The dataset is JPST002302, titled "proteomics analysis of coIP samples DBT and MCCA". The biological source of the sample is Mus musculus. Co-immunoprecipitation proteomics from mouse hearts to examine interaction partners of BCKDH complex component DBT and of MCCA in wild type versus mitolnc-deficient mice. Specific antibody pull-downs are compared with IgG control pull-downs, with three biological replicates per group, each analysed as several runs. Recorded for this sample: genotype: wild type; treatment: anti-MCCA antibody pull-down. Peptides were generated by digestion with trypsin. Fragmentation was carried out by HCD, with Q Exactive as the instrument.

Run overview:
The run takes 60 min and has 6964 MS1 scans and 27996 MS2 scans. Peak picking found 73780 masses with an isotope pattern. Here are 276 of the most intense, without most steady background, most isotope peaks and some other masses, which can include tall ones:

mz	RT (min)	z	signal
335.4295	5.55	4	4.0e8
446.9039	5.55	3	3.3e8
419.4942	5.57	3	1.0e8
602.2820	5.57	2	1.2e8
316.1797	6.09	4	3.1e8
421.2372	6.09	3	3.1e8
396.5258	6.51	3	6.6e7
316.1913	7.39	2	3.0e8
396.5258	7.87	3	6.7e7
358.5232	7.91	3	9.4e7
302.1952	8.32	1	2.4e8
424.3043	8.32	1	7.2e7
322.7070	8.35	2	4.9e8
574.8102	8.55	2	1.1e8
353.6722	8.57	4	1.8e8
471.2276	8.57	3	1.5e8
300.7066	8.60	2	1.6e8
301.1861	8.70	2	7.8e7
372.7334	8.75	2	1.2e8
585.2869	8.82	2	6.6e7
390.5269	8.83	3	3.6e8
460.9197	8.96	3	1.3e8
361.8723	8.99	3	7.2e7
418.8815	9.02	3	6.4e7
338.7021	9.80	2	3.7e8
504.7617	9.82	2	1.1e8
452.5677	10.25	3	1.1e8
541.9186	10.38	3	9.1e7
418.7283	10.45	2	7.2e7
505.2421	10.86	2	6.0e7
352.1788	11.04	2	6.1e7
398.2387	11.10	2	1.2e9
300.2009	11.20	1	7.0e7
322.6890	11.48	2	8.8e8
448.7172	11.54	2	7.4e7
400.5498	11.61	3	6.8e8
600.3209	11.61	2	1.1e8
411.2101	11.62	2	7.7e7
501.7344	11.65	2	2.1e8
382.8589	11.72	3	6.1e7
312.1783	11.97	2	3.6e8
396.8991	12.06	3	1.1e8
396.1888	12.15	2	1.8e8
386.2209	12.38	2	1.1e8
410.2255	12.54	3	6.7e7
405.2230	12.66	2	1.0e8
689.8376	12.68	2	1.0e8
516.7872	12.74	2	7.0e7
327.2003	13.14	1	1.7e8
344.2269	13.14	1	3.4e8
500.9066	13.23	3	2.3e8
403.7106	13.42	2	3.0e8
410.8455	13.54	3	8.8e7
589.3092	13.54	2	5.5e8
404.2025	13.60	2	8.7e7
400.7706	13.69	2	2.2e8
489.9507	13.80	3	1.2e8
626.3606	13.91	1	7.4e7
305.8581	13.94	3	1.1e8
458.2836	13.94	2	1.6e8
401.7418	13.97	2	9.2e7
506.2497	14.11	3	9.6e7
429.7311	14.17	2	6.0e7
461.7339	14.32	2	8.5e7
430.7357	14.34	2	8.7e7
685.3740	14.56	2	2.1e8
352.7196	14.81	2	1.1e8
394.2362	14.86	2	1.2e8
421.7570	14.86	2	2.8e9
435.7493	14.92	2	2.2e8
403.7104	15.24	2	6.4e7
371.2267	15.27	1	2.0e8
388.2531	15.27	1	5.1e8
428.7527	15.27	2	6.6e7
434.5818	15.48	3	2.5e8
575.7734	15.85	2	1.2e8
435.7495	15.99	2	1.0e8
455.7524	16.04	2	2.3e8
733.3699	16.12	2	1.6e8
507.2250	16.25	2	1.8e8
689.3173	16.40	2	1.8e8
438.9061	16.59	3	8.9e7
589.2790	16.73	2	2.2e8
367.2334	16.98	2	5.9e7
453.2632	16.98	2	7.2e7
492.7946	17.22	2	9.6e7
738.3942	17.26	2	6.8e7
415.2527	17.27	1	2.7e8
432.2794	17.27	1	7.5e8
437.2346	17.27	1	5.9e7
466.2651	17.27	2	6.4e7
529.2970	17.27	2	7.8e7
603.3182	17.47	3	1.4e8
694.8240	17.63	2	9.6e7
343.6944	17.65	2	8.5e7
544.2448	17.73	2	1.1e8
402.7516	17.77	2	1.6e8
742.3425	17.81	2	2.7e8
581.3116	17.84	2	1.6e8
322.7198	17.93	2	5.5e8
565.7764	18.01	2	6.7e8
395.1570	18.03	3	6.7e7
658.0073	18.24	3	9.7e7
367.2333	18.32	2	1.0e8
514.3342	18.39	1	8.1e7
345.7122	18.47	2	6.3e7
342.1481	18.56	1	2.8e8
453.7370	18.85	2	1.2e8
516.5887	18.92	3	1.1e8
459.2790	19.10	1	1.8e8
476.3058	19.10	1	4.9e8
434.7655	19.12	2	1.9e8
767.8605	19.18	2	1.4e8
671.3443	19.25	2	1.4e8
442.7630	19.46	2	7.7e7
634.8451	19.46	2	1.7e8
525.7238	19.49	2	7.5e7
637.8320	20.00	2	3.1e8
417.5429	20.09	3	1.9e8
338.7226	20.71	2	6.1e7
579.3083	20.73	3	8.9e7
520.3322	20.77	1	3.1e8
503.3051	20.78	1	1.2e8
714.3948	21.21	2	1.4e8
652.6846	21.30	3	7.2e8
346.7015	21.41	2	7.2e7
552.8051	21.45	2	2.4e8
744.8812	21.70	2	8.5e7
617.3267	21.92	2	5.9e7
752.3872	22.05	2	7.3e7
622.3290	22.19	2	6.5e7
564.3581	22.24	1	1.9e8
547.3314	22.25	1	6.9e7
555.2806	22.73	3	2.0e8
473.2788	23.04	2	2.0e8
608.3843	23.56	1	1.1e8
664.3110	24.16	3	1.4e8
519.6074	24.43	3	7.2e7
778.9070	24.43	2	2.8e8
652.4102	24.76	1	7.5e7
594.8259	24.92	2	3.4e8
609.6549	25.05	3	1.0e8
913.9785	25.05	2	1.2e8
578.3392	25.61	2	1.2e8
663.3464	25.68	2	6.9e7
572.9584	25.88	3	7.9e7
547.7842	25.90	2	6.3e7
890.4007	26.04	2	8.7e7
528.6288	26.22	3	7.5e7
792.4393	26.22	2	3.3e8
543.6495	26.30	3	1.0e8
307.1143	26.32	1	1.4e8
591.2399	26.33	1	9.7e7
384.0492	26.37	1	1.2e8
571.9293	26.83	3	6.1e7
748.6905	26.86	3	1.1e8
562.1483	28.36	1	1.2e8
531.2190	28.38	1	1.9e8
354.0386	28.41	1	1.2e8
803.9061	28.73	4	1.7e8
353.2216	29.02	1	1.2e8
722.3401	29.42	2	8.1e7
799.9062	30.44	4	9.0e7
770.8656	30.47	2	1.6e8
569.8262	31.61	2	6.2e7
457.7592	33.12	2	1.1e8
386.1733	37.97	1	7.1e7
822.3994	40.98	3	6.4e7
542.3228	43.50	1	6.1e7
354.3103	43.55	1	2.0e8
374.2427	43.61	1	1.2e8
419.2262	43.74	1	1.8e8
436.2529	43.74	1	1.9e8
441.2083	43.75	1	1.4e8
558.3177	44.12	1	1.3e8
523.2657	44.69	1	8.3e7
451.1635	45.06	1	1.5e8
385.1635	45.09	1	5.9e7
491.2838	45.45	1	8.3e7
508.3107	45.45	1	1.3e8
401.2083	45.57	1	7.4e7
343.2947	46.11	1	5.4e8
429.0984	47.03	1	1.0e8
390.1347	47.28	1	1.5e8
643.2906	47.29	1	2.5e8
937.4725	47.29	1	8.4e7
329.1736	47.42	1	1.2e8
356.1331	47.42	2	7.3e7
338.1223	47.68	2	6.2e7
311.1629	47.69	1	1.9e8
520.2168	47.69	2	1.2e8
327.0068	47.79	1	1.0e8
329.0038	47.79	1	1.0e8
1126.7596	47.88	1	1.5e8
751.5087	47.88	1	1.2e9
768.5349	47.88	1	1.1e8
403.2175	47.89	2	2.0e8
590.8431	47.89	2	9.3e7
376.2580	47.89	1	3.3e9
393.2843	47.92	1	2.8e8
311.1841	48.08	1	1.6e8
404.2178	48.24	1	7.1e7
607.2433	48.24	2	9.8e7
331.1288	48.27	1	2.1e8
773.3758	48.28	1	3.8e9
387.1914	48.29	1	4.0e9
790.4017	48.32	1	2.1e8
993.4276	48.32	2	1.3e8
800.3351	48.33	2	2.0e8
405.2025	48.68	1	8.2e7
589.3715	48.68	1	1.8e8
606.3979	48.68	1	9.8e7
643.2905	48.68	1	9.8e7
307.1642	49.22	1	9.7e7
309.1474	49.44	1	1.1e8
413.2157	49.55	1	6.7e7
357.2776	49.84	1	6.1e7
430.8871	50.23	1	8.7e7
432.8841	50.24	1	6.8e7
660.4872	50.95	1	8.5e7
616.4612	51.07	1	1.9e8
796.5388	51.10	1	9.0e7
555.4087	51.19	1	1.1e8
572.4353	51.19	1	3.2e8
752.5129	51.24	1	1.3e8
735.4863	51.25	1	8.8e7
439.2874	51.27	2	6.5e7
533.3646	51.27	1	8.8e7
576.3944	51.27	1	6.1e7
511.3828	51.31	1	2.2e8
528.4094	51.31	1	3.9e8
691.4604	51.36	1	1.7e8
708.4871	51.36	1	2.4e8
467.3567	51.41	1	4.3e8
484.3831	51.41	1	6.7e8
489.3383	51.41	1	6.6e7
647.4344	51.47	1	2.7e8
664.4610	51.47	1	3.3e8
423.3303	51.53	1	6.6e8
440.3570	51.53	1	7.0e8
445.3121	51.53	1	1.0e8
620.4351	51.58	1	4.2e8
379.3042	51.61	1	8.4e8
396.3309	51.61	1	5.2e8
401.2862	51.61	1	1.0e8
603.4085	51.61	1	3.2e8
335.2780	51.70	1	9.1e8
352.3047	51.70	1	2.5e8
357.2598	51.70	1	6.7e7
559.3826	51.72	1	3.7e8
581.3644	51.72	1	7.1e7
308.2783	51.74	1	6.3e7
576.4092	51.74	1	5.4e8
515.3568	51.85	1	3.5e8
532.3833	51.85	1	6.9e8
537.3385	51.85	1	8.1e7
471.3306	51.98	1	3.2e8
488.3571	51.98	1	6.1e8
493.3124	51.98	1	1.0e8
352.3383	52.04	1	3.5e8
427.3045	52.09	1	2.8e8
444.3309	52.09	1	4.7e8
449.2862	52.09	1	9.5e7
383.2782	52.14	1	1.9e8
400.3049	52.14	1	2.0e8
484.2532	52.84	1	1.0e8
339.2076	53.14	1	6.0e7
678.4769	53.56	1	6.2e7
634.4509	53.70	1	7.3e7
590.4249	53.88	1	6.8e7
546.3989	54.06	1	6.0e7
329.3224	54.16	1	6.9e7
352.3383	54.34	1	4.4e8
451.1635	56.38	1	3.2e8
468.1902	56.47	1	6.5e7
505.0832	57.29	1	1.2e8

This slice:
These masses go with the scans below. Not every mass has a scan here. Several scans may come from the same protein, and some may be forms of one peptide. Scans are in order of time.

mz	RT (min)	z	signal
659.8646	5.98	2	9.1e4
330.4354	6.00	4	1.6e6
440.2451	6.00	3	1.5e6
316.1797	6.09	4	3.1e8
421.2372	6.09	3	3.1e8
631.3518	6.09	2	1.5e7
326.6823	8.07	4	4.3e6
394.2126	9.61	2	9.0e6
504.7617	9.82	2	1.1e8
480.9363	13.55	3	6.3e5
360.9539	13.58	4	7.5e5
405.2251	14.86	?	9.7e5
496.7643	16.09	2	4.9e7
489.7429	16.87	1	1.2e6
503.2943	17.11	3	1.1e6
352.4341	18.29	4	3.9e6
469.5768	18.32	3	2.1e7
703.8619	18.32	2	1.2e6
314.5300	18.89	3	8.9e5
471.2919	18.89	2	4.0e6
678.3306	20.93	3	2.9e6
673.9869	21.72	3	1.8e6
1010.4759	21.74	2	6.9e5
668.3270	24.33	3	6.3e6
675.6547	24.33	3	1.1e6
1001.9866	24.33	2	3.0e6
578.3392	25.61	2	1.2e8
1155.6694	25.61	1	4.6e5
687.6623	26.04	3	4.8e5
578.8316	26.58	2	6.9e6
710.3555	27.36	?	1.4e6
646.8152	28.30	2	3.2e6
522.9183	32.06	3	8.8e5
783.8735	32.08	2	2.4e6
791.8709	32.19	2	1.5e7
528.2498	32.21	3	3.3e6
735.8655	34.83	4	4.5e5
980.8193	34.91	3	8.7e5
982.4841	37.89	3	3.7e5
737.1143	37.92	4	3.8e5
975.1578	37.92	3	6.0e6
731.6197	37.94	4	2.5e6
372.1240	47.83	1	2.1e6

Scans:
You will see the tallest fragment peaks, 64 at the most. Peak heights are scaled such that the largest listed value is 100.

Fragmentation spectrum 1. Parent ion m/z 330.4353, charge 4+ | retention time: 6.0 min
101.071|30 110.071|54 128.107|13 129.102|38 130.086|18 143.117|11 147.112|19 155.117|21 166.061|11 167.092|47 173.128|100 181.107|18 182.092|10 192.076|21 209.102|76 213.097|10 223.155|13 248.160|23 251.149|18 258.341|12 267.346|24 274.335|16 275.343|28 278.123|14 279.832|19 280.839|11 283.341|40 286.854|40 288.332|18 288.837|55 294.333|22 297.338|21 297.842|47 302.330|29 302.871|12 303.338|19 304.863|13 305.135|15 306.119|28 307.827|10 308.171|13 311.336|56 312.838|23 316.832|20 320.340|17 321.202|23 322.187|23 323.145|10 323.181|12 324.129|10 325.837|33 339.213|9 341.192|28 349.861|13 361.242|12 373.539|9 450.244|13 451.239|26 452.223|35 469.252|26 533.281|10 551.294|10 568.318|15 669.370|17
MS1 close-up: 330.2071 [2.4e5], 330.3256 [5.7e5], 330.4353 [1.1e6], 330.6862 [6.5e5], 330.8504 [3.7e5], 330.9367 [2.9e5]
Annotation: imm Q at 101.071; imm H at 110.071; y1-H2O at 129.102; y1-NH3 at 130.086; y1 at 147.112; a2 at 173.128; VAH internal at 308.171; AHI internal at 322.187; y2-H2O at 323.181; y2 at 341.192; y8 3+ at 349.861; y9 3+ at 373.539; AHIQ internal at 450.244; y3-H2O at 451.239; y3-NH3 at 452.223; y3 at 469.252; y4-NH3 at 551.294; y4 at 568.318; y5 at 669.370
Assignment: TVAHIQTVQH[Carbamidomethyl]K, strong

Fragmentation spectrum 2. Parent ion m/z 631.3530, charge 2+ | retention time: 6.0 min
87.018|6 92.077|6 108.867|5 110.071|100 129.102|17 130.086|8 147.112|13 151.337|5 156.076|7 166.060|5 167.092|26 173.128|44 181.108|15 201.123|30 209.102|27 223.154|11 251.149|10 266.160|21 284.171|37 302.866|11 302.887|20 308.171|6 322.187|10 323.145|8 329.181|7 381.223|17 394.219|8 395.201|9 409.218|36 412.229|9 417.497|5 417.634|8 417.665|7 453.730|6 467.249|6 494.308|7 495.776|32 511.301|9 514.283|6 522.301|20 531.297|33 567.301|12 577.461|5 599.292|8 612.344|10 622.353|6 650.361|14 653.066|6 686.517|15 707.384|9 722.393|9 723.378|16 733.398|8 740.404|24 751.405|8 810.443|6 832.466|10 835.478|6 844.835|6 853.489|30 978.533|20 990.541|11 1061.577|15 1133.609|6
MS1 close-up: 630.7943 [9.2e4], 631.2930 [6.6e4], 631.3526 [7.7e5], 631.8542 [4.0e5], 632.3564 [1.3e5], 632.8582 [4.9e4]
Relative to scan 1, this peptide measures about 57.02 Da lighter. The peaks in common include scan 1's y1. Moved by the same mass: that scan's y2 to 284.171, y3 to 412.229, y4 to 511.301, y5 to 612.344.
Annotation: imm H at 110.071; y1-H2O at 129.102; y1-NH3 at 130.086; y1 at 147.112; a2 at 173.128; AH-CO internal at 181.108; b2 at 201.123; AH internal at 209.102; HI-CO internal at 223.154; HI internal at 251.149; y2-H2O at 266.160; y2 at 284.171; VAH internal at 308.171; AHI internal at 322.187; QTV internal at 329.181; a4 at 381.223; y3-H2O at 394.219; y3-NH3 at 395.201; b4 at 409.218; y3 at 412.229; a5 at 494.308; y8 2+ at 495.776; y4 at 511.301; b5 at 522.301; y9 2+ at 531.297; y5 at 612.344; p-H2O 2+ at 622.353; b6 at 650.361; y6-H2O at 722.393; y6-NH3 at 723.378; b7-H2O at 733.398; y6 at 740.404; b7 at 751.405; b8-H2O at 832.466; y7-H2O at 835.478; y7 at 853.489; b9 at 978.533; y8 at 990.541; y9 at 1061.577
Assignment: TVAHIQTVQHK, very strong

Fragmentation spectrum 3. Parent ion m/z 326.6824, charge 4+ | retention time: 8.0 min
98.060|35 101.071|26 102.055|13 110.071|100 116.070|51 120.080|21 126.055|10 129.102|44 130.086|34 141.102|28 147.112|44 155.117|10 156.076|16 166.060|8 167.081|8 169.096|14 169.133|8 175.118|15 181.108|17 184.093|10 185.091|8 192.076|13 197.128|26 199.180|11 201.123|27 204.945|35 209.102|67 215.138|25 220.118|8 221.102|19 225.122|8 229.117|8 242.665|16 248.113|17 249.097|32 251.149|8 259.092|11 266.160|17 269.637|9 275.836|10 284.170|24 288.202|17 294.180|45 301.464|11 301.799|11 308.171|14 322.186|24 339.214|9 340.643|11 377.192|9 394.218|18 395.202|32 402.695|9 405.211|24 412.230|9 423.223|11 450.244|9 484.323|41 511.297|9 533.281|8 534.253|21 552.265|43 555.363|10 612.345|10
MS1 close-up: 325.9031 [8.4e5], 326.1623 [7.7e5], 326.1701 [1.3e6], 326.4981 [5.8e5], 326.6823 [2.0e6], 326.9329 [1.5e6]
Against scan 2, this peptide measures about 42.01 Da heavier. Recurring here: scan 2's y1, y2, y3, y4 and y5.
Annotation: imm Q at 101.071; imm H at 110.071; a1 at 116.070; y1-H2O at 129.102; y1-NH3 at 130.086; y1 at 147.112; a2 at 215.138; b2-H2O at 225.122; y2-H2O at 266.160; y2 at 284.170; VAH internal at 308.171; AHI internal at 322.186; y3-H2O at 394.218; y3-NH3 at 395.202; y3 at 412.230; AHIQ internal at 450.244; y4 at 511.297; y5 at 612.345
Assignment: [Acetyl]-TVAHIQTVQHK, moderate

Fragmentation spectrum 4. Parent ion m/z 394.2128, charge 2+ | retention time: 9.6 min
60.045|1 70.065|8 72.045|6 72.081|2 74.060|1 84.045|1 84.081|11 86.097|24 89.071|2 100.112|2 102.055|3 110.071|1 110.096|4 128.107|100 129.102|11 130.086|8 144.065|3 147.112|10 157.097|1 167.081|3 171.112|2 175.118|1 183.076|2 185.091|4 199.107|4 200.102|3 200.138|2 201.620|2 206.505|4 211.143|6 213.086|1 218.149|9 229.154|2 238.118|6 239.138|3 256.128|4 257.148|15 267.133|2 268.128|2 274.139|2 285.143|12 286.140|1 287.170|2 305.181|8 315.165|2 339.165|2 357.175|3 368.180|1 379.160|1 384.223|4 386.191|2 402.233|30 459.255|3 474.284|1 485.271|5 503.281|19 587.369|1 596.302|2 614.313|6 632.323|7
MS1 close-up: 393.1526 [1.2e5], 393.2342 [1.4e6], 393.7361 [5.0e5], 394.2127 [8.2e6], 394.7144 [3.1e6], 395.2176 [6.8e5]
Annotation: imm S at 60.045; imm P at 70.065; imm T at 74.060; imm E-H2O at 84.045; imm K-NH3 at 84.081; imm L/I at 86.097; imm E at 102.055; a1 at 128.107; y1-H2O at 129.102; y1-NH3 at 130.086; y1 at 147.112; PS-CO internal at 157.097; PS-H2O internal at 167.081; TP-CO internal at 171.112; PS internal at 185.091; TP internal at 199.107; y2-H2O at 200.138; y4 2+ at 201.620; y2 at 218.149; PSA-H2O internal at 238.118; PSA internal at 256.128; a2 at 257.148; b2-H2O at 267.133; TPS-H2O internal at 268.128; b2 at 285.143; TPS internal at 286.140; y3-H2O at 287.170; y3 at 305.181; TPSA internal at 357.175; b3-H2O at 368.180; y4-H2O at 384.223; b3 at 386.191; y4 at 402.233; y5-H2O at 485.271; y5 at 503.281; y6-H2O at 614.313; y6 at 632.323
Assignment: [Acetyl]-LETPSAK, strong

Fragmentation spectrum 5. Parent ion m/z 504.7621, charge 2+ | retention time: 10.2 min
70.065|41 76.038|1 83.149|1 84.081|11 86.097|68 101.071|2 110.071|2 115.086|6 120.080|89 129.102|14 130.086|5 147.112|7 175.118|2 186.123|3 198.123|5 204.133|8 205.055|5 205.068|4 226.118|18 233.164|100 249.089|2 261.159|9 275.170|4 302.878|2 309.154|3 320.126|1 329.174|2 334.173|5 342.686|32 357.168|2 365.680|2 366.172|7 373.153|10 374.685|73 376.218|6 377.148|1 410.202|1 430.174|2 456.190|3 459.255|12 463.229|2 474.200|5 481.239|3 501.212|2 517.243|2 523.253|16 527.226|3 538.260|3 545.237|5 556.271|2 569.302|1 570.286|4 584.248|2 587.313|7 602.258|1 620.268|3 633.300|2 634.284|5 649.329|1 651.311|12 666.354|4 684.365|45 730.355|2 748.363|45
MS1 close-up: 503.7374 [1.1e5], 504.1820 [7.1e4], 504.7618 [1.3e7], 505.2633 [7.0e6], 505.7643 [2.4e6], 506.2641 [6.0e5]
Annotation: imm P at 70.065; imm K-NH3 at 84.081; imm L/I at 86.097; imm Q at 101.071; imm F at 120.080; y1-H2O at 129.102; y1-NH3 at 130.086; y1 at 147.112; y2-H2O at 186.123; PQ-CO internal at 198.123; y2 at 204.133; PQ internal at 226.118; a2 at 233.164; M[Oxidation]T internal at 249.089; b2 at 261.159; y3 at 275.170; M[Oxidation]TA internal at 320.126; y7-CH4SO 2+ at 342.686; y7-H2O 2+ at 365.680; y7-NH3 2+ at 366.172; PQM[Oxidation] internal at 373.153; y7 2+ at 374.685; y4 at 376.218; QM[Oxidation]T internal at 377.148; y5-CH4SO at 459.255; PQM[Oxidation]T internal at 474.200; y5 at 523.253; PQM[Oxidation]TA internal at 545.237; b5-CH4SO at 569.302; y6-CH4SO at 587.313; PQM[Oxidation]TAG internal at 602.258; b5 at 633.300; y6-NH3 at 634.284; y6 at 651.311; y7-CH4SO at 684.365; y7-H2O at 730.355; y7 at 748.363
Assignment: FIPQM[Oxidation]TAGK, very strong

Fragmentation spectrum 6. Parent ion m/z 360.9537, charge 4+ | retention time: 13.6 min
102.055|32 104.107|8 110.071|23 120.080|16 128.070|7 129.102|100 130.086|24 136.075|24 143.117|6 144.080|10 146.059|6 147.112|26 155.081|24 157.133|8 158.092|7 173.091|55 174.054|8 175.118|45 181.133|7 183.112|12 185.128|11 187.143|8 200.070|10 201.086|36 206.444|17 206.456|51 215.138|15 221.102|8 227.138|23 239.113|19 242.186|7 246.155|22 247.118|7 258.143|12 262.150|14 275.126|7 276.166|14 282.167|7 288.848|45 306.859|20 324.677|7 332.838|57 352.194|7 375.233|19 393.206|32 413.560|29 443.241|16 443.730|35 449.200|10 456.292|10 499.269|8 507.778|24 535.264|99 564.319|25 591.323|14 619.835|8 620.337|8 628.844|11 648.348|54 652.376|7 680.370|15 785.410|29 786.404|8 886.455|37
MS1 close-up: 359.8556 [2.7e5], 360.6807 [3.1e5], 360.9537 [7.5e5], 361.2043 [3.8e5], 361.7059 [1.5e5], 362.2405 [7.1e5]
Annotation: imm E at 102.055; imm H at 110.071; a2 at 157.133; y1-NH3 at 158.092; y1 at 175.118; b2 at 185.128; y2 at 276.166; y5 2+ at 324.677; THI internal at 352.194; y3 at 375.233; y6 2+ at 393.206; y11 3+ at 443.241; y7 2+ at 443.730; y8-NH3 2+ at 499.269; y8 2+ at 507.778; y4 at 535.264; y9 2+ at 564.319; y10-H2O 2+ at 619.835; y10-H2O 2+ M+1 at 620.337; y10 2+ at 628.844; y5 at 648.348; y6 at 785.410; y7 at 886.455
Assignment: LAELKTHIC[Carbamidomethyl]VTR, very strong

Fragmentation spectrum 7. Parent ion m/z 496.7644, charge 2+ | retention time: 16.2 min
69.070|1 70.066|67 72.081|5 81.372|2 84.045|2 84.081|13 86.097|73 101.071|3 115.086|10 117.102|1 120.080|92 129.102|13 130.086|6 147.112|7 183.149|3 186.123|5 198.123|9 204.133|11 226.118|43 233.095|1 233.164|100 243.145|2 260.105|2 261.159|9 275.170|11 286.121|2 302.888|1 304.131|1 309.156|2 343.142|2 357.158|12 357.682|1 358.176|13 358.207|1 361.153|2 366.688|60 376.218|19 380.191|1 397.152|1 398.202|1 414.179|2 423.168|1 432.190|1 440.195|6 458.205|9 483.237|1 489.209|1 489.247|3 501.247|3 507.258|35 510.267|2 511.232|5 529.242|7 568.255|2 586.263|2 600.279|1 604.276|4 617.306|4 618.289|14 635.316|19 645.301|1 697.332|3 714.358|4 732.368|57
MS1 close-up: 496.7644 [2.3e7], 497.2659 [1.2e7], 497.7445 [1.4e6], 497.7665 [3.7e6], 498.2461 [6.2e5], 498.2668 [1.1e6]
Relative to scan 5, the neutral mass is about 16.00 Da lighter. Shared peaks include scan 5's b2, y1, y2, y3 and y4. Moved by the same mass, divided by the ion's charge: scan 5's b5 to 617.306, y5 to 507.258, y6 to 635.316, y7 to 732.368, y7 2+ to 366.688.
Annotation: imm P at 70.066; imm Q-NH3 at 84.045; imm K-NH3 at 84.081; imm L/I at 86.097; imm Q at 101.071; imm F at 120.080; y1-H2O at 129.102; y1-NH3 at 130.086; y1 at 147.112; y2-H2O at 186.123; PQ-CO internal at 198.123; y2 at 204.133; PQ internal at 226.118; MT internal at 233.095; a2 at 233.164; QM internal at 260.105; b2 at 261.159; y3 at 275.170; MTA-H2O internal at 286.121; MTA internal at 304.131; y6-H2O 2+ at 309.156; QMT-H2O internal at 343.142; PQM internal at 357.158; y7-H2O 2+ at 357.682; y7-NH3 2+ at 358.176; y4-H2O at 358.207; QMT internal at 361.153; y7 2+ at 366.688; y4 at 376.218; QMTA internal at 432.190; PQMT internal at 458.205; y5-H2O at 489.247; y5 at 507.258; PQMTA internal at 529.242; PQMTAG internal at 586.263; b5-NH3 at 600.279; b5 at 617.306; y6-NH3 at 618.289; y6 at 635.316; y7-H2O at 714.358; y7 at 732.368
Assignment: FIPQMTAGK, very strong

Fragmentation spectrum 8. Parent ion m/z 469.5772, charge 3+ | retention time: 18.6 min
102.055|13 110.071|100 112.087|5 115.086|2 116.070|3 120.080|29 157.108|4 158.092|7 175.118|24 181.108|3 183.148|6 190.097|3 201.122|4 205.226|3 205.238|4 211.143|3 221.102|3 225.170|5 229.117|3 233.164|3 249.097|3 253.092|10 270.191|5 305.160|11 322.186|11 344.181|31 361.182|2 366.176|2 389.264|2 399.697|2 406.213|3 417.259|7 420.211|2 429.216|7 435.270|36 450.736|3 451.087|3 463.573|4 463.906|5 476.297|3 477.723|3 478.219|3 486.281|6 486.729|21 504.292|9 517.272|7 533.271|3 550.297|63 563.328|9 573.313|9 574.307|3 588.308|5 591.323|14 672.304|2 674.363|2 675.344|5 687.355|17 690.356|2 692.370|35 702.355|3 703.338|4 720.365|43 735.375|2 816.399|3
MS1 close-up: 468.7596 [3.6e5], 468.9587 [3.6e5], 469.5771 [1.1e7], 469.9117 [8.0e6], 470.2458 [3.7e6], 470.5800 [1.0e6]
Annotation: imm E at 102.055; imm H at 110.071; imm R-NH3 at 112.087; imm F at 120.080; y1-H2O at 157.108; y1-NH3 at 158.092; y1 at 175.118; DI-CO internal at 201.122; DI internal at 229.117; HD internal at 253.092; b2 at 270.191; y2-NH3 at 305.160; y2 at 322.186; y5 2+ at 344.181; HDI internal at 366.176; a3 at 389.264; y6-H2O 2+ at 399.697; b3 at 417.259; b7-H2O 2+ at 420.211; b7 2+ at 429.216; y3 at 435.270; p-H2O 3+ at 463.573; p-H2O 3+ M+1 at 463.906; a4 at 476.297; b8-H2O 2+ at 477.723; b8-NH3 2+ at 478.219; b4-H2O at 486.281; b8 2+ at 486.729; b4 at 504.292; y4-NH3 at 533.271; y4 at 550.297; a5 at 563.328; b5-H2O at 573.313; b5 at 591.323; y5 at 687.355; a6 at 692.370; b6-H2O at 702.355; b6-NH3 at 703.338; b6 at 720.365; y6 at 816.399
Assignment: RIFSSEHDIFR, very strong

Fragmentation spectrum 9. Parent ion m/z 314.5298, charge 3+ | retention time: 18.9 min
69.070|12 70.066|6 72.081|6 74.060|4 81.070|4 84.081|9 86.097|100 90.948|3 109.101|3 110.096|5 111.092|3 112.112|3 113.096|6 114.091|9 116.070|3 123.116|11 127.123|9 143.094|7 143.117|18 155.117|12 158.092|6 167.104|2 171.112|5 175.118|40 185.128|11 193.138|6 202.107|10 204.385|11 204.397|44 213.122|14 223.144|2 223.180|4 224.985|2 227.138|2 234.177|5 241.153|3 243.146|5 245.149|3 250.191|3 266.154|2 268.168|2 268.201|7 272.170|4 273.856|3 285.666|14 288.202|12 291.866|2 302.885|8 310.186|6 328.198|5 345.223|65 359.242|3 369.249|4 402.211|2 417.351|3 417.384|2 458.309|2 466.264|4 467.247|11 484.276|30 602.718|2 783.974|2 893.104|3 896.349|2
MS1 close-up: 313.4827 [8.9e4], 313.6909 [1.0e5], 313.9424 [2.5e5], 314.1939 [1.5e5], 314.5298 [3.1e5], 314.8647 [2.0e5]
Annotation: imm T at 74.060; imm K-NH3 at 84.081; imm L/I at 86.097; a1 at 127.123; IG-CO internal at 143.117; b1 at 155.117; y1-NH3 at 158.092; IG internal at 171.112; y1 at 175.118; b3 2+ at 185.128; b2-H2O at 250.191; b2 at 268.201; y2 at 288.202; y3-NH3 at 328.198; y3 at 345.223; b3 at 369.249; y4 at 458.309; b4-H2O at 466.264; b4-NH3 at 467.247; b4 at 484.276
Assignment: [Delta:H(2)C(2)]-KLTDIGIR, strong

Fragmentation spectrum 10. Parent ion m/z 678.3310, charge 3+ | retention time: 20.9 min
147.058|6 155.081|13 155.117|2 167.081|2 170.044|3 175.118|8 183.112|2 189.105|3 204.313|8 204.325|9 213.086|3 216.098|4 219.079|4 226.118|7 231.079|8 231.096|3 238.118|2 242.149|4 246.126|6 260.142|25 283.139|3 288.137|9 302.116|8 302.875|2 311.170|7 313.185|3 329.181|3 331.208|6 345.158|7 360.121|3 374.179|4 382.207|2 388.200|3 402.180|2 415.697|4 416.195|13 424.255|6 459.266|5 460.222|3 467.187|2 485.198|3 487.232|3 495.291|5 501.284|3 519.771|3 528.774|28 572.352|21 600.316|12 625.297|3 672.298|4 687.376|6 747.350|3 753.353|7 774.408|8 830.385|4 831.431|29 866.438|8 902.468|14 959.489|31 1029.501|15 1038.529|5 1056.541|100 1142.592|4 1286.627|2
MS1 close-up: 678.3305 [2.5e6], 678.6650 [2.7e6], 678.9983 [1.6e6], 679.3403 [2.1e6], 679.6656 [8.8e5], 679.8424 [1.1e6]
Annotation: a1 at 147.058; PG internal at 155.081; y1 at 175.118; TE-H2O internal at 213.086; AGS internal at 216.098; AM[Oxidation] internal at 219.079; PGA internal at 226.118; TE internal at 231.096; LQ internal at 242.149; a2 at 260.142; PGAG internal at 283.139; b2 at 288.137; GAIA internal at 313.185; y3 at 331.208; b3 at 345.158; a4 at 388.200; b4 at 416.195; y4 at 459.266; PGAGSD internal at 485.198; y11-H2O 2+ at 519.771; y11 2+ at 528.774; y5 at 572.352; b6 at 600.316; y6 at 687.376; b7 at 747.350; y7 at 774.408; b8-H2O at 830.385; y8 at 831.431; y9 at 902.468; y10 at 959.489; y11-H2O at 1038.529; y11 at 1056.541; y13 at 1286.627
Assignment: C[Propionamide]IGAIAM[Oxidation]TEPGAGSDLQGVR, moderate

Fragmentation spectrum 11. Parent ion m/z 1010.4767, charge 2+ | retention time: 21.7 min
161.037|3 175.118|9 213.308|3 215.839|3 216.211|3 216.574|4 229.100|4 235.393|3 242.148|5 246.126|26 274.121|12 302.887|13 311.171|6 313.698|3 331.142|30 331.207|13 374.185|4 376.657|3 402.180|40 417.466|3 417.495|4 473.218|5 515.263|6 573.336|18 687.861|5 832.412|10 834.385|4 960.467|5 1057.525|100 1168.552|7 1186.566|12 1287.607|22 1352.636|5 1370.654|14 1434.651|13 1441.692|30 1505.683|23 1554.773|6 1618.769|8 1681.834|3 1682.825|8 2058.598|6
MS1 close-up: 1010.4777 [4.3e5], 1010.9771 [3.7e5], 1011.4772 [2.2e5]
Annotation: y1 at 175.118; IGA internal at 242.148; a2 at 246.126; b2 at 274.121; b3 at 331.142; y3 at 331.207; a4 at 374.185; b4 at 402.180; b5 at 515.263; y5 at 573.336; y8 at 832.412; b8 at 834.385; y10 at 960.467; y11 at 1057.525; y12-H2O at 1168.552; y12 at 1186.566; y13 at 1287.607; y14-CH4SO at 1370.654; y14 at 1434.651; y15-CH4SO at 1441.692; y15 at 1505.683; y16-CH4SO at 1554.773; y16 at 1618.769; y18-CH4SO at 1682.825
Assignment: C[Carbamidomethyl]IGAIAM[Oxidation]TEPGAGSDLQ[Deamidated]GVR, very strong

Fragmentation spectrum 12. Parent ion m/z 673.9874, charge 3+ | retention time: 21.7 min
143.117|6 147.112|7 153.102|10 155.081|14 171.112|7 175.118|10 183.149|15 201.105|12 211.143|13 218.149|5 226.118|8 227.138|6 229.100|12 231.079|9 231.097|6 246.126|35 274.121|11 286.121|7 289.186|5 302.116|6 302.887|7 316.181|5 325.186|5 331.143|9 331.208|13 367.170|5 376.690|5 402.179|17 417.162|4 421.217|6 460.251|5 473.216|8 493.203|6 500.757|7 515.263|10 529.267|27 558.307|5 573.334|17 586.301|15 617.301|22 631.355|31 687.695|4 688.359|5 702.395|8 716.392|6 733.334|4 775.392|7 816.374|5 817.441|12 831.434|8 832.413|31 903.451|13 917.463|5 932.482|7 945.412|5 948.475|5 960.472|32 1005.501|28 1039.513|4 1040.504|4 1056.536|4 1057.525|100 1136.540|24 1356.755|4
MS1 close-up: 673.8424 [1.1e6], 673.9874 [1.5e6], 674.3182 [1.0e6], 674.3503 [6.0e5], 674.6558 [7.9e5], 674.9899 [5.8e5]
Same neutral mass as scan 11, in a different charge state and at about the same time. Recurring here: that scan's b4, b5, y1, y3, y5, y8, y10 and y11.
Annotation: IG-CO internal at 143.117; PG internal at 155.081; IG internal at 171.112; y1 at 175.118; PGA internal at 226.118; TE internal at 231.097; a2 at 246.126; b2 at 274.121; b3 at 331.143; y3 at 331.208; b4 at 402.179; y4 at 460.251; b5 at 515.263; y11 2+ at 529.267; a6 at 558.307; y5 at 573.334; b6 at 586.301; y6 at 688.359; b7 at 733.334; y7 at 775.392; b8-H2O at 816.374; y8 at 832.413; y9 at 903.451; b9-H2O at 945.412; y10 at 960.472; y11-H2O at 1039.513; y11-NH3 at 1040.504; y11 at 1057.525
Assignment: C[Carbamidomethyl]IGAIAM[Oxidation]TEPGAGSDLQ[Deamidated]GVR, very strong

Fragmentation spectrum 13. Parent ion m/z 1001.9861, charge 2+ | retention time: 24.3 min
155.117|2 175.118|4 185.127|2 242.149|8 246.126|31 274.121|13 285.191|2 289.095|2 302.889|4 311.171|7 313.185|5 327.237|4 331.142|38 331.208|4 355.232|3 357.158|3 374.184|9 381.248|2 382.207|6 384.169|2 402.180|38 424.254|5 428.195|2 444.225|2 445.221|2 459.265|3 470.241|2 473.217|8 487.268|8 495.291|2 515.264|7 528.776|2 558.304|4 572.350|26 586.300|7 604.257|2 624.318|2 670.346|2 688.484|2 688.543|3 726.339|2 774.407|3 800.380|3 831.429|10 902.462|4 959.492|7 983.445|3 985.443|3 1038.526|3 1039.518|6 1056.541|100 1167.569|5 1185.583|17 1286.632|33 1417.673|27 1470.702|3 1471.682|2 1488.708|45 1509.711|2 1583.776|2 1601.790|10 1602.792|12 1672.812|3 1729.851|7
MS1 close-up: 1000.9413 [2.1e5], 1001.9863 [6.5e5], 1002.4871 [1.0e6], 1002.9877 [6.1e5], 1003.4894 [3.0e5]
Against scan 11, this peptide measures about 16.98 Da lighter. Shared peaks include that scan's b2, b3, b4, b5, y1 and y3. Shifted by that mass: that scan's y14 to 1417.673, y15 to 1488.708, y16 to 1601.790.
Annotation: y1 at 175.118; AI internal at 185.127; LQ internal at 242.149; a2 at 246.126; b2 at 274.121; GAIA internal at 313.185; b3 at 331.142; y3 at 331.208; IGAI internal at 355.232; a4 at 374.184; b4-H2O at 384.169; b4 at 402.180; y4 at 459.265; a5 at 487.268; b5 at 515.264; y11 2+ at 528.776; a6 at 558.304; y5 at 572.350; b6 at 586.300; y6-NH3 at 670.346; y7 at 774.407; b8-H2O at 800.380; y8 at 831.429; y9 at 902.462; y10 at 959.492; y11-H2O at 1038.526; y11-NH3 at 1039.518; y11 at 1056.541; y12-H2O at 1167.569; y12 at 1185.583; y13 at 1286.632; y14 at 1417.673; y15-H2O at 1470.702; y15-NH3 at 1471.682; y15 at 1488.708; y16-H2O at 1583.776; y16 at 1601.790; y16 M+1 at 1602.792; y18 at 1729.851
Assignment: C[Carbamidomethyl]IGAIAMTEPGAGSDLQGVR, very strong

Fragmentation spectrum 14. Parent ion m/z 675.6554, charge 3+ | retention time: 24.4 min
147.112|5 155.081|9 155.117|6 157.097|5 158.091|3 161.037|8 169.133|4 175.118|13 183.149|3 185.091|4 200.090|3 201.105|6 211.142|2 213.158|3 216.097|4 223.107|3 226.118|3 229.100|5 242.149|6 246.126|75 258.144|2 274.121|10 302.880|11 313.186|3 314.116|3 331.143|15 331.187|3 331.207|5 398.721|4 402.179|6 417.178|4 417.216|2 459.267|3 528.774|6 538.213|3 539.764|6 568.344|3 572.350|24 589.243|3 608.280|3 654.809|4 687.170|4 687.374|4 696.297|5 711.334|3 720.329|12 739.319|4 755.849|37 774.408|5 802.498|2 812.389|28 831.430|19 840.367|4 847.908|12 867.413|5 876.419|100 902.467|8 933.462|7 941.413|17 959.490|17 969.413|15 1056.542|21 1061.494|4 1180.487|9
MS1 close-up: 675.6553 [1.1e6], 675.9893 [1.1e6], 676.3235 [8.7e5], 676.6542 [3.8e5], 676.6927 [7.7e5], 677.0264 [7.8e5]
Against scan 13, this peptide measures about 21.99 Da heavier. Shared peaks include that scan's y4, y5, y7, y8, y9, y10, y11 and y11 2+.
Annotation: PG internal at 155.081; GV internal at 157.097; y1-NH3 at 158.091; y1 at 175.118; AGS internal at 216.097; PGA internal at 226.118; LQ internal at 242.149; a2 at 246.126; b2 at 274.121; GAIA internal at 313.186; b3 at 331.143; y3 at 331.207; b4 at 402.179; IAMT internal at 417.216; y4 at 459.267; y11 2+ at 528.774; y5 at 572.350; y13 2+ at 654.809; y6 at 687.374; y14 2+ at 720.329; y15 2+ at 755.849; y7 at 774.408; y16 2+ at 812.389; y8 at 831.430; y17 2+ at 847.908; y18-H2O 2+ at 867.413; y18 2+ at 876.419; y9 at 902.467; a9 at 941.413; y10 at 959.490; b9 at 969.413; y11 at 1056.542
Assignment: C[Carbamidomethyl]IGAIAMTEPGAGSDLQGVR + a sodium ion in place of a proton (+21.982 Da) (site open), strong

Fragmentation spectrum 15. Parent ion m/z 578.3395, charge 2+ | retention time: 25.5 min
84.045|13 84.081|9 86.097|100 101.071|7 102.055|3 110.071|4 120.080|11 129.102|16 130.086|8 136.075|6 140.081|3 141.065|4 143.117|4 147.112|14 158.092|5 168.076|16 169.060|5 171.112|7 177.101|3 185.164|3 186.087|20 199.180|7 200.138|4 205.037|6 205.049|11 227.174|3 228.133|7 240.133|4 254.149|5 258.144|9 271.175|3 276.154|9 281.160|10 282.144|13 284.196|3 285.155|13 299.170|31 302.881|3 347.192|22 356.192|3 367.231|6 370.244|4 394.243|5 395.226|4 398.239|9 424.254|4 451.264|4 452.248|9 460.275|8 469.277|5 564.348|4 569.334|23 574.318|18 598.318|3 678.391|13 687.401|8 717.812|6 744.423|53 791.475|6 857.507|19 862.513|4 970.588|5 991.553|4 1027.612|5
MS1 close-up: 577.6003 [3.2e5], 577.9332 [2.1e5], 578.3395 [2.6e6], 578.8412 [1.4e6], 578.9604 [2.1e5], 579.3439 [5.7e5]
Annotation: imm E-H2O at 84.045; imm K-NH3 at 84.081; imm L/I at 86.097; a1 at 101.071; imm E at 102.055; y1-H2O at 129.102; y1-NH3 at 130.086; GL-CO internal at 143.117; y1 at 147.112; a2 at 158.092; b2-H2O at 168.076; b2-NH3 at 169.060; GL internal at 171.112; b2 at 186.087; LL-CO internal at 199.180; IN-CO internal at 200.138; LL internal at 227.174; IN internal at 228.133; y2-H2O at 258.144; a3 at 271.175; y2 at 276.154; b3-H2O at 281.160; b3-NH3 at 282.144; GLL internal at 284.196; GIN internal at 285.155; b3 at 299.170; y3 at 347.192; b4-H2O at 394.243; b4-NH3 at 395.226; LGIN internal at 398.239; b5-H2O at 451.264; b5-NH3 at 452.248; y4 at 460.275; b5 at 469.277; b6-H2O at 564.348; p-H2O 2+ at 569.334; y5 at 574.318; b7-H2O at 678.391; y6 at 687.401; y7 at 744.423; b8-H2O at 791.475; y8 at 857.507; b9-H2O at 862.513; y9 at 970.588; b10-H2O at 991.553; y10 at 1027.612
Assignment: QGLLGINIAEK, very strong

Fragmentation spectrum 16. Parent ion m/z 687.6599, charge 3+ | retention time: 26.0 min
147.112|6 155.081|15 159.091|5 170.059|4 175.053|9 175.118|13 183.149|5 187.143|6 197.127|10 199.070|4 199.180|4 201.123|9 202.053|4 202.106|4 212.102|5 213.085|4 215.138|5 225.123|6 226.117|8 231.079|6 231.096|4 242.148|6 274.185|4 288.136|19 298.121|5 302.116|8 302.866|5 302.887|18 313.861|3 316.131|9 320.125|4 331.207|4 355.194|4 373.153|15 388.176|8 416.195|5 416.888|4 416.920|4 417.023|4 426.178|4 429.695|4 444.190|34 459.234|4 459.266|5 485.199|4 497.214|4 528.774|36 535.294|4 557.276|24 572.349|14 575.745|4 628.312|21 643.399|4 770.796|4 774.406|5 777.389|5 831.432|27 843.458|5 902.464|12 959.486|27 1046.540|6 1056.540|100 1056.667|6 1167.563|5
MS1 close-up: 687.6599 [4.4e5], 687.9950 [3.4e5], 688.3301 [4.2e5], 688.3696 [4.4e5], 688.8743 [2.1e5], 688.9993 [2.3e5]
Against scan 13, this peptide measures about 58.00 Da heavier. Shared peaks include that scan's y4, y5, y7, y8, y9, y10, y11 and y11 2+.
Annotation: PG internal at 155.081; a1 at 175.053; y1 at 175.118; TE-H2O internal at 213.085; PGA internal at 226.117; TE internal at 231.096; LQ internal at 242.148; y2 at 274.185; a2 at 288.136; b2-H2O at 298.121; AM[Oxidation]T-H2O internal at 302.116; b2 at 316.131; AM[Oxidation]T internal at 320.125; y3 at 331.207; b3 at 373.153; a4 at 416.195; b4-H2O at 426.178; b4 at 444.190; y4 at 459.266; PGAGSD internal at 485.199; y11 2+ at 528.774; b5 at 557.276; y5 at 572.349; b6 at 628.312; y7 at 774.406; y8 at 831.432; y9 at 902.464; y10 at 959.486; y11 at 1056.540; y12-H2O at 1167.563
Assignment: [Acetyl]-C[Carbamidomethyl]IGAIAM[Oxidation]TEPGAGSDLQGVR, strong

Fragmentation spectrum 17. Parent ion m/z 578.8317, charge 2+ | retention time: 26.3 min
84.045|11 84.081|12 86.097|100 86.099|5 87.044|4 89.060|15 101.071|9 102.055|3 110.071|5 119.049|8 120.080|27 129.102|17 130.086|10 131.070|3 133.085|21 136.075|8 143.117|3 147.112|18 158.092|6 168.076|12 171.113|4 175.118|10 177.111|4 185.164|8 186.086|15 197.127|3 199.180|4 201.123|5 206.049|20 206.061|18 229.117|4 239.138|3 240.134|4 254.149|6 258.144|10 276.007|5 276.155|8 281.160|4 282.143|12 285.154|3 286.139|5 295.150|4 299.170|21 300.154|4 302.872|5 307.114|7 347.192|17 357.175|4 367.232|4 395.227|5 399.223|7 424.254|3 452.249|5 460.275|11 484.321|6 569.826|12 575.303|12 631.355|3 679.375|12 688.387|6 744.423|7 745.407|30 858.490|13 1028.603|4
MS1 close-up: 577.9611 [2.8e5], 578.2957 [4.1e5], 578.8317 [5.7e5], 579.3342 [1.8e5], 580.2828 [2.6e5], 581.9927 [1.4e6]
Relative to scan 15, this peptide measures about 0.98 Da heavier. Recurring here: that scan's b2, b3, y1, y2, y3 and y4. Shifted by that mass: that scan's y5 to 575.303, y6 to 688.387, y7 to 745.407, y8 to 858.490, y10 to 1028.603.
Annotation: imm E-H2O at 84.045; imm K-NH3 at 84.081; imm L/I at 86.097; a1 at 101.071; imm E at 102.055; y1-H2O at 129.102; y1-NH3 at 130.086; GL-CO internal at 143.117; y1 at 147.112; a2 at 158.092; b2-H2O at 168.076; GL internal at 171.113; b2 at 186.086; IN[Deamidated]-CO internal at 201.123; IN[Deamidated] internal at 229.117; y2-H2O at 258.144; y2 at 276.155; b3-H2O at 281.160; b3-NH3 at 282.143; GIN[Deamidated] internal at 286.139; b3 at 299.170; N[Deamidated]IA internal at 300.154; y3 at 347.192; b4-NH3 at 395.227; LGIN[Deamidated] internal at 399.223; b5-NH3 at 452.249; y4 at 460.275; p-H2O 2+ at 569.826; y5 at 575.303; b7-H2O at 679.375; y6 at 688.387; y7 at 745.407; y8 at 858.490; y10 at 1028.603
Assignment: QGLLGIN[Deamidated]IAEK, very strong

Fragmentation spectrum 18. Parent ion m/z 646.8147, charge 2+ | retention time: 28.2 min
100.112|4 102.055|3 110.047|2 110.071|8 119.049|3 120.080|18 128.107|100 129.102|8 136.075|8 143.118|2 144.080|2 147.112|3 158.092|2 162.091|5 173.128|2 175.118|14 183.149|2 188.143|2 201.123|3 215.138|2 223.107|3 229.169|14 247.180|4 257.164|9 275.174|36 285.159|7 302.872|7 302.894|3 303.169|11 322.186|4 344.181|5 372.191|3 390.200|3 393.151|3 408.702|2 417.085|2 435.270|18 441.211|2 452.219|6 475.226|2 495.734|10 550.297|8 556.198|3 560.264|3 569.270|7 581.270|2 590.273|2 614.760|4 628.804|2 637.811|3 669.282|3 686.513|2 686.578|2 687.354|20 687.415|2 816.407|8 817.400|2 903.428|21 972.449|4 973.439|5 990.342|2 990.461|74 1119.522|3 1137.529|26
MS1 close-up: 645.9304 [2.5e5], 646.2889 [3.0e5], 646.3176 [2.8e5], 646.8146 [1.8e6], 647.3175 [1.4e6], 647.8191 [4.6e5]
Compared with scan 8, the neutral mass is about 114.09 Da lighter. The peaks in common include that scan's y1, y2, y3, y4, y5 and y5 2+. Moved by the same mass: scan 8's b3 to 303.169 (b2 here), b4 to 390.200 (b3 here).
Annotation: imm E at 102.055; imm H at 110.071; imm F at 120.080; a1 at 128.107; y1-NH3 at 158.092; y1 at 175.118; a2 at 275.174; b2-H2O at 285.159; b2 at 303.169; y2 at 322.186; y5 2+ at 344.181; b3-H2O at 372.191; b3 at 390.200; y6 2+ at 408.702; y3 at 435.270; y7 2+ at 452.219; y8 2+ at 495.734; y4 at 550.297; y9-H2O 2+ at 560.264; y9 2+ at 569.270; p-H2O 2+ at 637.811; y5 at 687.354; y7 at 903.428; y8-H2O at 972.449; y8-NH3 at 973.439; y8 at 990.461; y9-H2O at 1119.522; y9 at 1137.529
Assignment: [Acetyl]-IFSSEHDIFR, moderate

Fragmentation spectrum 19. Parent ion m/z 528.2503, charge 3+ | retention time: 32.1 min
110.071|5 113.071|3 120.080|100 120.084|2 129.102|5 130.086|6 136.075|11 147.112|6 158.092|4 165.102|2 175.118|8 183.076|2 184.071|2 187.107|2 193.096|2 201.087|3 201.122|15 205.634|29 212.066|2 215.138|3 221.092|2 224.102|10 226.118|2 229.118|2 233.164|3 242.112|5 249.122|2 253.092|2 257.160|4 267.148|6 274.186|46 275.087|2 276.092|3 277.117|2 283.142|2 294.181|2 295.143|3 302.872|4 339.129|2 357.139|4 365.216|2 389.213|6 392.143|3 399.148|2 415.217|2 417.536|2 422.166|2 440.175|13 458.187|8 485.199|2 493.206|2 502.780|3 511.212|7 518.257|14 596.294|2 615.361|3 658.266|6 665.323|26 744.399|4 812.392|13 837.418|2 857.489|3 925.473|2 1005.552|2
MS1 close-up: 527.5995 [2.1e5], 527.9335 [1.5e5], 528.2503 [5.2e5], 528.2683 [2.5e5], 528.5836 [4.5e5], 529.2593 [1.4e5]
Annotation: imm F at 120.080; y1-NH3 at 158.092; y1 at 175.118; AE-H2O internal at 183.076; AE internal at 201.087; b2-H2O at 224.102; b2 at 242.112; FE-CO internal at 249.122; y2-NH3 at 257.160; FF-CO internal at 267.148; y2 at 274.186; FE internal at 277.117; FF internal at 295.143; b3-H2O at 339.129; b3 at 357.139; y3 at 389.213; FED internal at 392.143; TAEL internal at 415.217; b4-H2O at 440.175; b4 at 458.187; b5-H2O at 511.212; y4 at 518.257; b6 at 658.266; y5 at 665.323; y6 at 812.392; y7 at 925.473
Assignment: [Acetyl]-AQDTAELFFEDVR, strong

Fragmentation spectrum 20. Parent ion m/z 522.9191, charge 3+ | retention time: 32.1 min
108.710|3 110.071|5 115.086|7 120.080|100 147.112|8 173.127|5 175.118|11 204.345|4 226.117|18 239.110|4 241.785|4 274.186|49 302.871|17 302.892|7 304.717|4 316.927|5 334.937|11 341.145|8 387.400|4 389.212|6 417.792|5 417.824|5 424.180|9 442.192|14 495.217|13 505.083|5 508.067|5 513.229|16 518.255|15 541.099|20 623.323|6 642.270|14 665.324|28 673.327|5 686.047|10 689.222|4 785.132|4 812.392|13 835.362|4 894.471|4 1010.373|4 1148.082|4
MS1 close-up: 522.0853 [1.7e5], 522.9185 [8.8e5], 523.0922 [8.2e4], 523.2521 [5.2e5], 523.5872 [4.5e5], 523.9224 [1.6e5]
Relative to scan 19, the neutral mass is about 15.99 Da lighter. Shared peaks include that scan's y1, y2, y3, y4, y5 and y6. Moved by the same mass: that scan's b2 to 226.117, b3 to 341.145, b4 to 442.192, b6 to 642.270.
Annotation: imm F at 120.080; y1 at 175.118; b2 at 226.117; y2 at 274.186; b3 at 341.145; y3 at 389.212; b4-H2O at 424.180; b4 at 442.192; b5-H2O at 495.217; b5 at 513.229; y4 at 518.255; b6 at 642.270; y5 at 665.324; y6 at 812.392
Assignment: [Delta:H(2)C(2)]-AQDTAELFFEDVR, strong

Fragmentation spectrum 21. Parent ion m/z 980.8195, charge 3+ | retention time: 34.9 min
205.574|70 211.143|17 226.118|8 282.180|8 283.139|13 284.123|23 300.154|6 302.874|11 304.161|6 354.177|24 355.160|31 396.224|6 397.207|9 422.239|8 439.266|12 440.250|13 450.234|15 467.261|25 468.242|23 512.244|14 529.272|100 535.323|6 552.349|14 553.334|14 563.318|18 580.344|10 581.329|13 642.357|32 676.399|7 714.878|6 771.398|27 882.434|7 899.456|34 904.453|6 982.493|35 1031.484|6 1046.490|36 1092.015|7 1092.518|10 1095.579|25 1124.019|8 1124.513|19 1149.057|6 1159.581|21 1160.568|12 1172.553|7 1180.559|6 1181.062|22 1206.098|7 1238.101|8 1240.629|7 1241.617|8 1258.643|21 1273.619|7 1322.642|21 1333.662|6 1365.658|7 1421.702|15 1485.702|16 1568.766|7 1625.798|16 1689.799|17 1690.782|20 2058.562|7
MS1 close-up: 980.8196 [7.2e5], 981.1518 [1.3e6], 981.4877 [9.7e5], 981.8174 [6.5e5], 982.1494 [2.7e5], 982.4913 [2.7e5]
Annotation: b2 at 211.143; PQ internal at 226.118; b3 at 282.180; PAN internal at 283.139; LGE internal at 300.154; y2 at 304.161; PANA internal at 354.177; PQE internal at 355.160; b4 at 396.224; a5 at 439.266; y7 2+ at 450.234; b5 at 467.261; QELP internal at 468.242; y4-NH3 at 512.244; y4 at 529.272; a6 at 552.349; b6-NH3 at 563.318; b6 at 580.344; y5 at 642.357; b7-NH3 at 676.399; y6 at 771.398; y7-NH3 at 882.434; y7 at 899.456; y8-CH4SO at 982.493; y16 2+ at 1031.484; y8 at 1046.490; y18-CH4SO 2+ at 1092.518; y9-CH4SO at 1095.579; y18 2+ at 1124.513; y19-CH4SO 2+ at 1149.057; y9 at 1159.581; y19-NH3 2+ at 1172.553; y19 2+ at 1181.062; y10-CH4SO at 1258.643; y10 at 1322.642; y23-CH4SO 2+ at 1333.662; y23 2+ at 1365.658; y11-CH4SO at 1421.702; y11 at 1485.702; y12-CH4SO at 1568.766; y13-CH4SO at 1625.798; y13 at 1689.799
Assignment: LPANALLGEEN[Deamidated]KGFYYLM[Oxidation]QELPQER, strong; else LPAN[Deamidated]ALLGEENKGFYYLM[Oxidation]QELPQER, very weak
These differ only in where the modification sits.

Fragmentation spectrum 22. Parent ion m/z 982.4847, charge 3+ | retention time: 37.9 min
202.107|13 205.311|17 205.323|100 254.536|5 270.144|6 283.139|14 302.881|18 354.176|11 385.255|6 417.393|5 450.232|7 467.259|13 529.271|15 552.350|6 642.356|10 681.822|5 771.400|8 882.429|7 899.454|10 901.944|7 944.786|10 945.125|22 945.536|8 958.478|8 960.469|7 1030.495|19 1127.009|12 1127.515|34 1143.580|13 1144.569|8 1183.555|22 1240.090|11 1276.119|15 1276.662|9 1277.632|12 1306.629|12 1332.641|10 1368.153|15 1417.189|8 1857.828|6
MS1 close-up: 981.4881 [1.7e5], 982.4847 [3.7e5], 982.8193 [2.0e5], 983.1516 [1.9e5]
Relative to scan 21, the neutral mass is about 5.00 Da heavier. Shared peaks include scan 21's b5, y4, y5, y6, y7 and y7 2+. Moved by the same mass, divided by the ion's charge: scan 21's y18 2+ to 1127.009, y19 2+ to 1183.555, y23 2+ to 1368.153.
Annotation: PAN internal at 283.139; PANA internal at 354.176; y7 2+ at 450.232; b5 at 467.259; y4 at 529.271; y5 at 642.356; y6 at 771.400; y7-NH3 at 882.429; y7 at 899.454; b16 2+ at 901.944; y24 3+ at 944.786; y24 3+ M+1 at 945.125; b17 2+ at 958.478; y8 at 1030.495; y18 2+ at 1127.009; y9 at 1143.580; y19 2+ at 1183.555; y20 2+ at 1240.090; y22 2+ at 1332.641; y23 2+ at 1368.153
Assignment: LPANALLGEENKGFYYLMQELPQER with a sodium ion in place of a proton (+21.982 Da); the site is not settled, strong

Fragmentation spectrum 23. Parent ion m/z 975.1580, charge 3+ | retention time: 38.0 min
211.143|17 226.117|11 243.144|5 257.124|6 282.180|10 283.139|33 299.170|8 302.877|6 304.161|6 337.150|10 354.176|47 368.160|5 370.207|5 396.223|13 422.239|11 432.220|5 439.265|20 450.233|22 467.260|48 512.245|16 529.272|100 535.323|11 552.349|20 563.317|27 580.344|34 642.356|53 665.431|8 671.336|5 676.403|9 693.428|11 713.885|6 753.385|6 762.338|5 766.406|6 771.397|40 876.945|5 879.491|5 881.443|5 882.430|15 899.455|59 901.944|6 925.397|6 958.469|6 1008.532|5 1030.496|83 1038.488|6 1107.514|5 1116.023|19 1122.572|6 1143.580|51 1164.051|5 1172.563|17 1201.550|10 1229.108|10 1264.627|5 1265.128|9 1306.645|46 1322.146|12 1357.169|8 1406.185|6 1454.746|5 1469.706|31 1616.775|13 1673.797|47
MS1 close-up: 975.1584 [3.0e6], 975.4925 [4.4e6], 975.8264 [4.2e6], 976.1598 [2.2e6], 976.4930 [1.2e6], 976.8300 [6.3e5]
Compared with scan 22, this peptide measures about 21.98 Da lighter. Shared peaks include scan 22's b5, y4, y5, y6, y7, y7 2+, y8 and y9. Moved by the same mass, divided by the ion's charge: scan 22's y18 2+ to 1116.023, y19 2+ to 1172.563, y20 2+ to 1229.108, y23 2+ to 1357.169.
Annotation: b2 at 211.143; PQ internal at 226.117; NK internal at 243.144; ANA internal at 257.124; b3 at 282.180; PAN internal at 283.139; NAL internal at 299.170; y2 at 304.161; PANA internal at 354.176; GFY internal at 368.160; ANAL internal at 370.207; b4 at 396.223; y3 at 432.220; a5 at 439.265; y7 2+ at 450.233; b5 at 467.260; y4-NH3 at 512.245; y4 at 529.272; a6 at 552.349; b6-NH3 at 563.317; b6 at 580.344; y5 at 642.356; a7 at 665.431; b7-NH3 at 676.403; b7 at 693.428; y6-H2O at 753.385; y6 at 771.397; b9 at 879.491; y7-H2O at 881.443; y7-NH3 at 882.430; y7 at 899.455; y15 2+ at 958.469; b10 at 1008.532; y8 at 1030.496; y18-NH3 2+ at 1107.514; y18 2+ at 1116.023; b11 at 1122.572; y9 at 1143.580; y19-NH3 2+ at 1164.051; y19 2+ at 1172.563; y20 2+ at 1229.108; y21 2+ at 1264.627; y21 2+ M+1 at 1265.128; y10 at 1306.645; y23 2+ at 1357.169; y11 at 1469.706; y12 at 1616.775; y13 at 1673.797
Assignment: LPANALLGEENKGFYYLMQELPQER, very strong

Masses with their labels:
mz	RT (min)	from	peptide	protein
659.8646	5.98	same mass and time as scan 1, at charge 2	TVAHIQTVQH[Carbamidomethyl]K	Acadl
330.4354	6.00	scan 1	TVAHIQTVQH[Carbamidomethyl]K	Acadl
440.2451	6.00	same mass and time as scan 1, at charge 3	TVAHIQTVQH[Carbamidomethyl]K	Acadl
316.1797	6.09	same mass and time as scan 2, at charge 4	TVAHIQTVQHK	Acadl
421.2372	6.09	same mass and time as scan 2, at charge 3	TVAHIQTVQHK	Acadl
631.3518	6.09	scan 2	TVAHIQTVQHK	Acadl
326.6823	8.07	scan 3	[Acetyl]-TVAHIQTVQHK (uncertain)	Acadl, if the peptide is right
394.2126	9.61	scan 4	[Acetyl]-LETPSAK	Acadl
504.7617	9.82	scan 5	FIPQM[Oxidation]TAGK	Acadl
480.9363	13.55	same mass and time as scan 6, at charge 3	LAELKTHIC[Carbamidomethyl]VTR	Acadl
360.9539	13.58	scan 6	LAELKTHIC[Carbamidomethyl]VTR	Acadl
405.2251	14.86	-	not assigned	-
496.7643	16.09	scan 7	FIPQMTAGK	Acadl
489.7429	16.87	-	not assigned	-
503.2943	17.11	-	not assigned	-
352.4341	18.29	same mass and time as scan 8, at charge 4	RIFSSEHDIFR	Acadl
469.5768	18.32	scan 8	RIFSSEHDIFR	Acadl
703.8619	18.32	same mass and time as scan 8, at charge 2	RIFSSEHDIFR	Acadl
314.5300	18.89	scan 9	[Delta:H(2)C(2)]-KLTDIGIR	a variant or close relative of Acadl
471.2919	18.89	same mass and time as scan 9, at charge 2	[Delta:H(2)C(2)]-KLTDIGIR	a variant or close relative of Acadl
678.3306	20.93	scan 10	C[Propionamide]IGAIAM[Oxidation]TEPGAGSDLQGVR (uncertain)	Acadl, if the peptide is right
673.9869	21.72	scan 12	C[Carbamidomethyl]IGAIAM[Oxidation]TEPGAGSDLQ[Deamidated]GVR	Acadl
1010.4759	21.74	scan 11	C[Carbamidomethyl]IGAIAM[Oxidation]TEPGAGSDLQ[Deamidated]GVR	Acadl
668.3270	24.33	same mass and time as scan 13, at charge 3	C[Carbamidomethyl]IGAIAMTEPGAGSDLQGVR	Acadl
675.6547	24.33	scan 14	C[Carbamidomethyl]IGAIAMTEPGAGSDLQGVR, carrying a sodium ion in place of a proton (+21.982 Da) at an undetermined site	Acadl
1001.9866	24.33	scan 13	C[Carbamidomethyl]IGAIAMTEPGAGSDLQGVR	Acadl
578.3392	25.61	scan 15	QGLLGINIAEK	Acadl
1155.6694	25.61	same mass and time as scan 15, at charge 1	QGLLGINIAEK	Acadl
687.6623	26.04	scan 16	[Acetyl]-C[Carbamidomethyl]IGAIAM[Oxidation]TEPGAGSDLQGVR	Acadl
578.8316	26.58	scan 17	QGLLGIN[Deamidated]IAEK	Acadl
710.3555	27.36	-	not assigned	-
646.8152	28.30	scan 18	[Acetyl]-IFSSEHDIFR (uncertain)	Acadl, if the peptide is right
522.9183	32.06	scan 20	[Delta:H(2)C(2)]-AQDTAELFFEDVR	Acadl
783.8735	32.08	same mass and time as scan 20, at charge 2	[Delta:H(2)C(2)]-AQDTAELFFEDVR	Acadl
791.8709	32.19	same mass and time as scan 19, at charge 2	[Acetyl]-AQDTAELFFEDVR	Acadl
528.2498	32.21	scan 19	[Acetyl]-AQDTAELFFEDVR	Acadl
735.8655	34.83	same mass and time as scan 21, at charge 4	LPANALLGEEN[Deamidated]KGFYYLM[Oxidation]QELPQER (site uncertain)	Acadl
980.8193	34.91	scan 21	LPANALLGEEN[Deamidated]KGFYYLM[Oxidation]QELPQER (site uncertain)	Acadl
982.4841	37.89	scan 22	LPANALLGEENKGFYYLMQELPQER, carrying a sodium ion in place of a proton (+21.982 Da) at an undetermined site	Acadl
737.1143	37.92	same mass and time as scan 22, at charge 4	LPANALLGEENKGFYYLMQELPQER, carrying a sodium ion in place of a proton (+21.982 Da) at an undetermined site	Acadl
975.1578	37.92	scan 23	LPANALLGEENKGFYYLMQELPQER	Acadl
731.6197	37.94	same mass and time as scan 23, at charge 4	LPANALLGEENKGFYYLMQELPQER	Acadl
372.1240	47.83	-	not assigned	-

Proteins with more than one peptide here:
- Scans 1, 2, 4, 5, 6, 7, 8, 9, 11, 12, 13, 14, 15, 16, 17, 19, 20, 21, 22 and 23: 10 peptides of Long-chain specific acyl-CoA dehydrogenase, mitochondrial (Acadl, P51174) or of its close relatives. Scans 3, 10 and 18 may belong here too.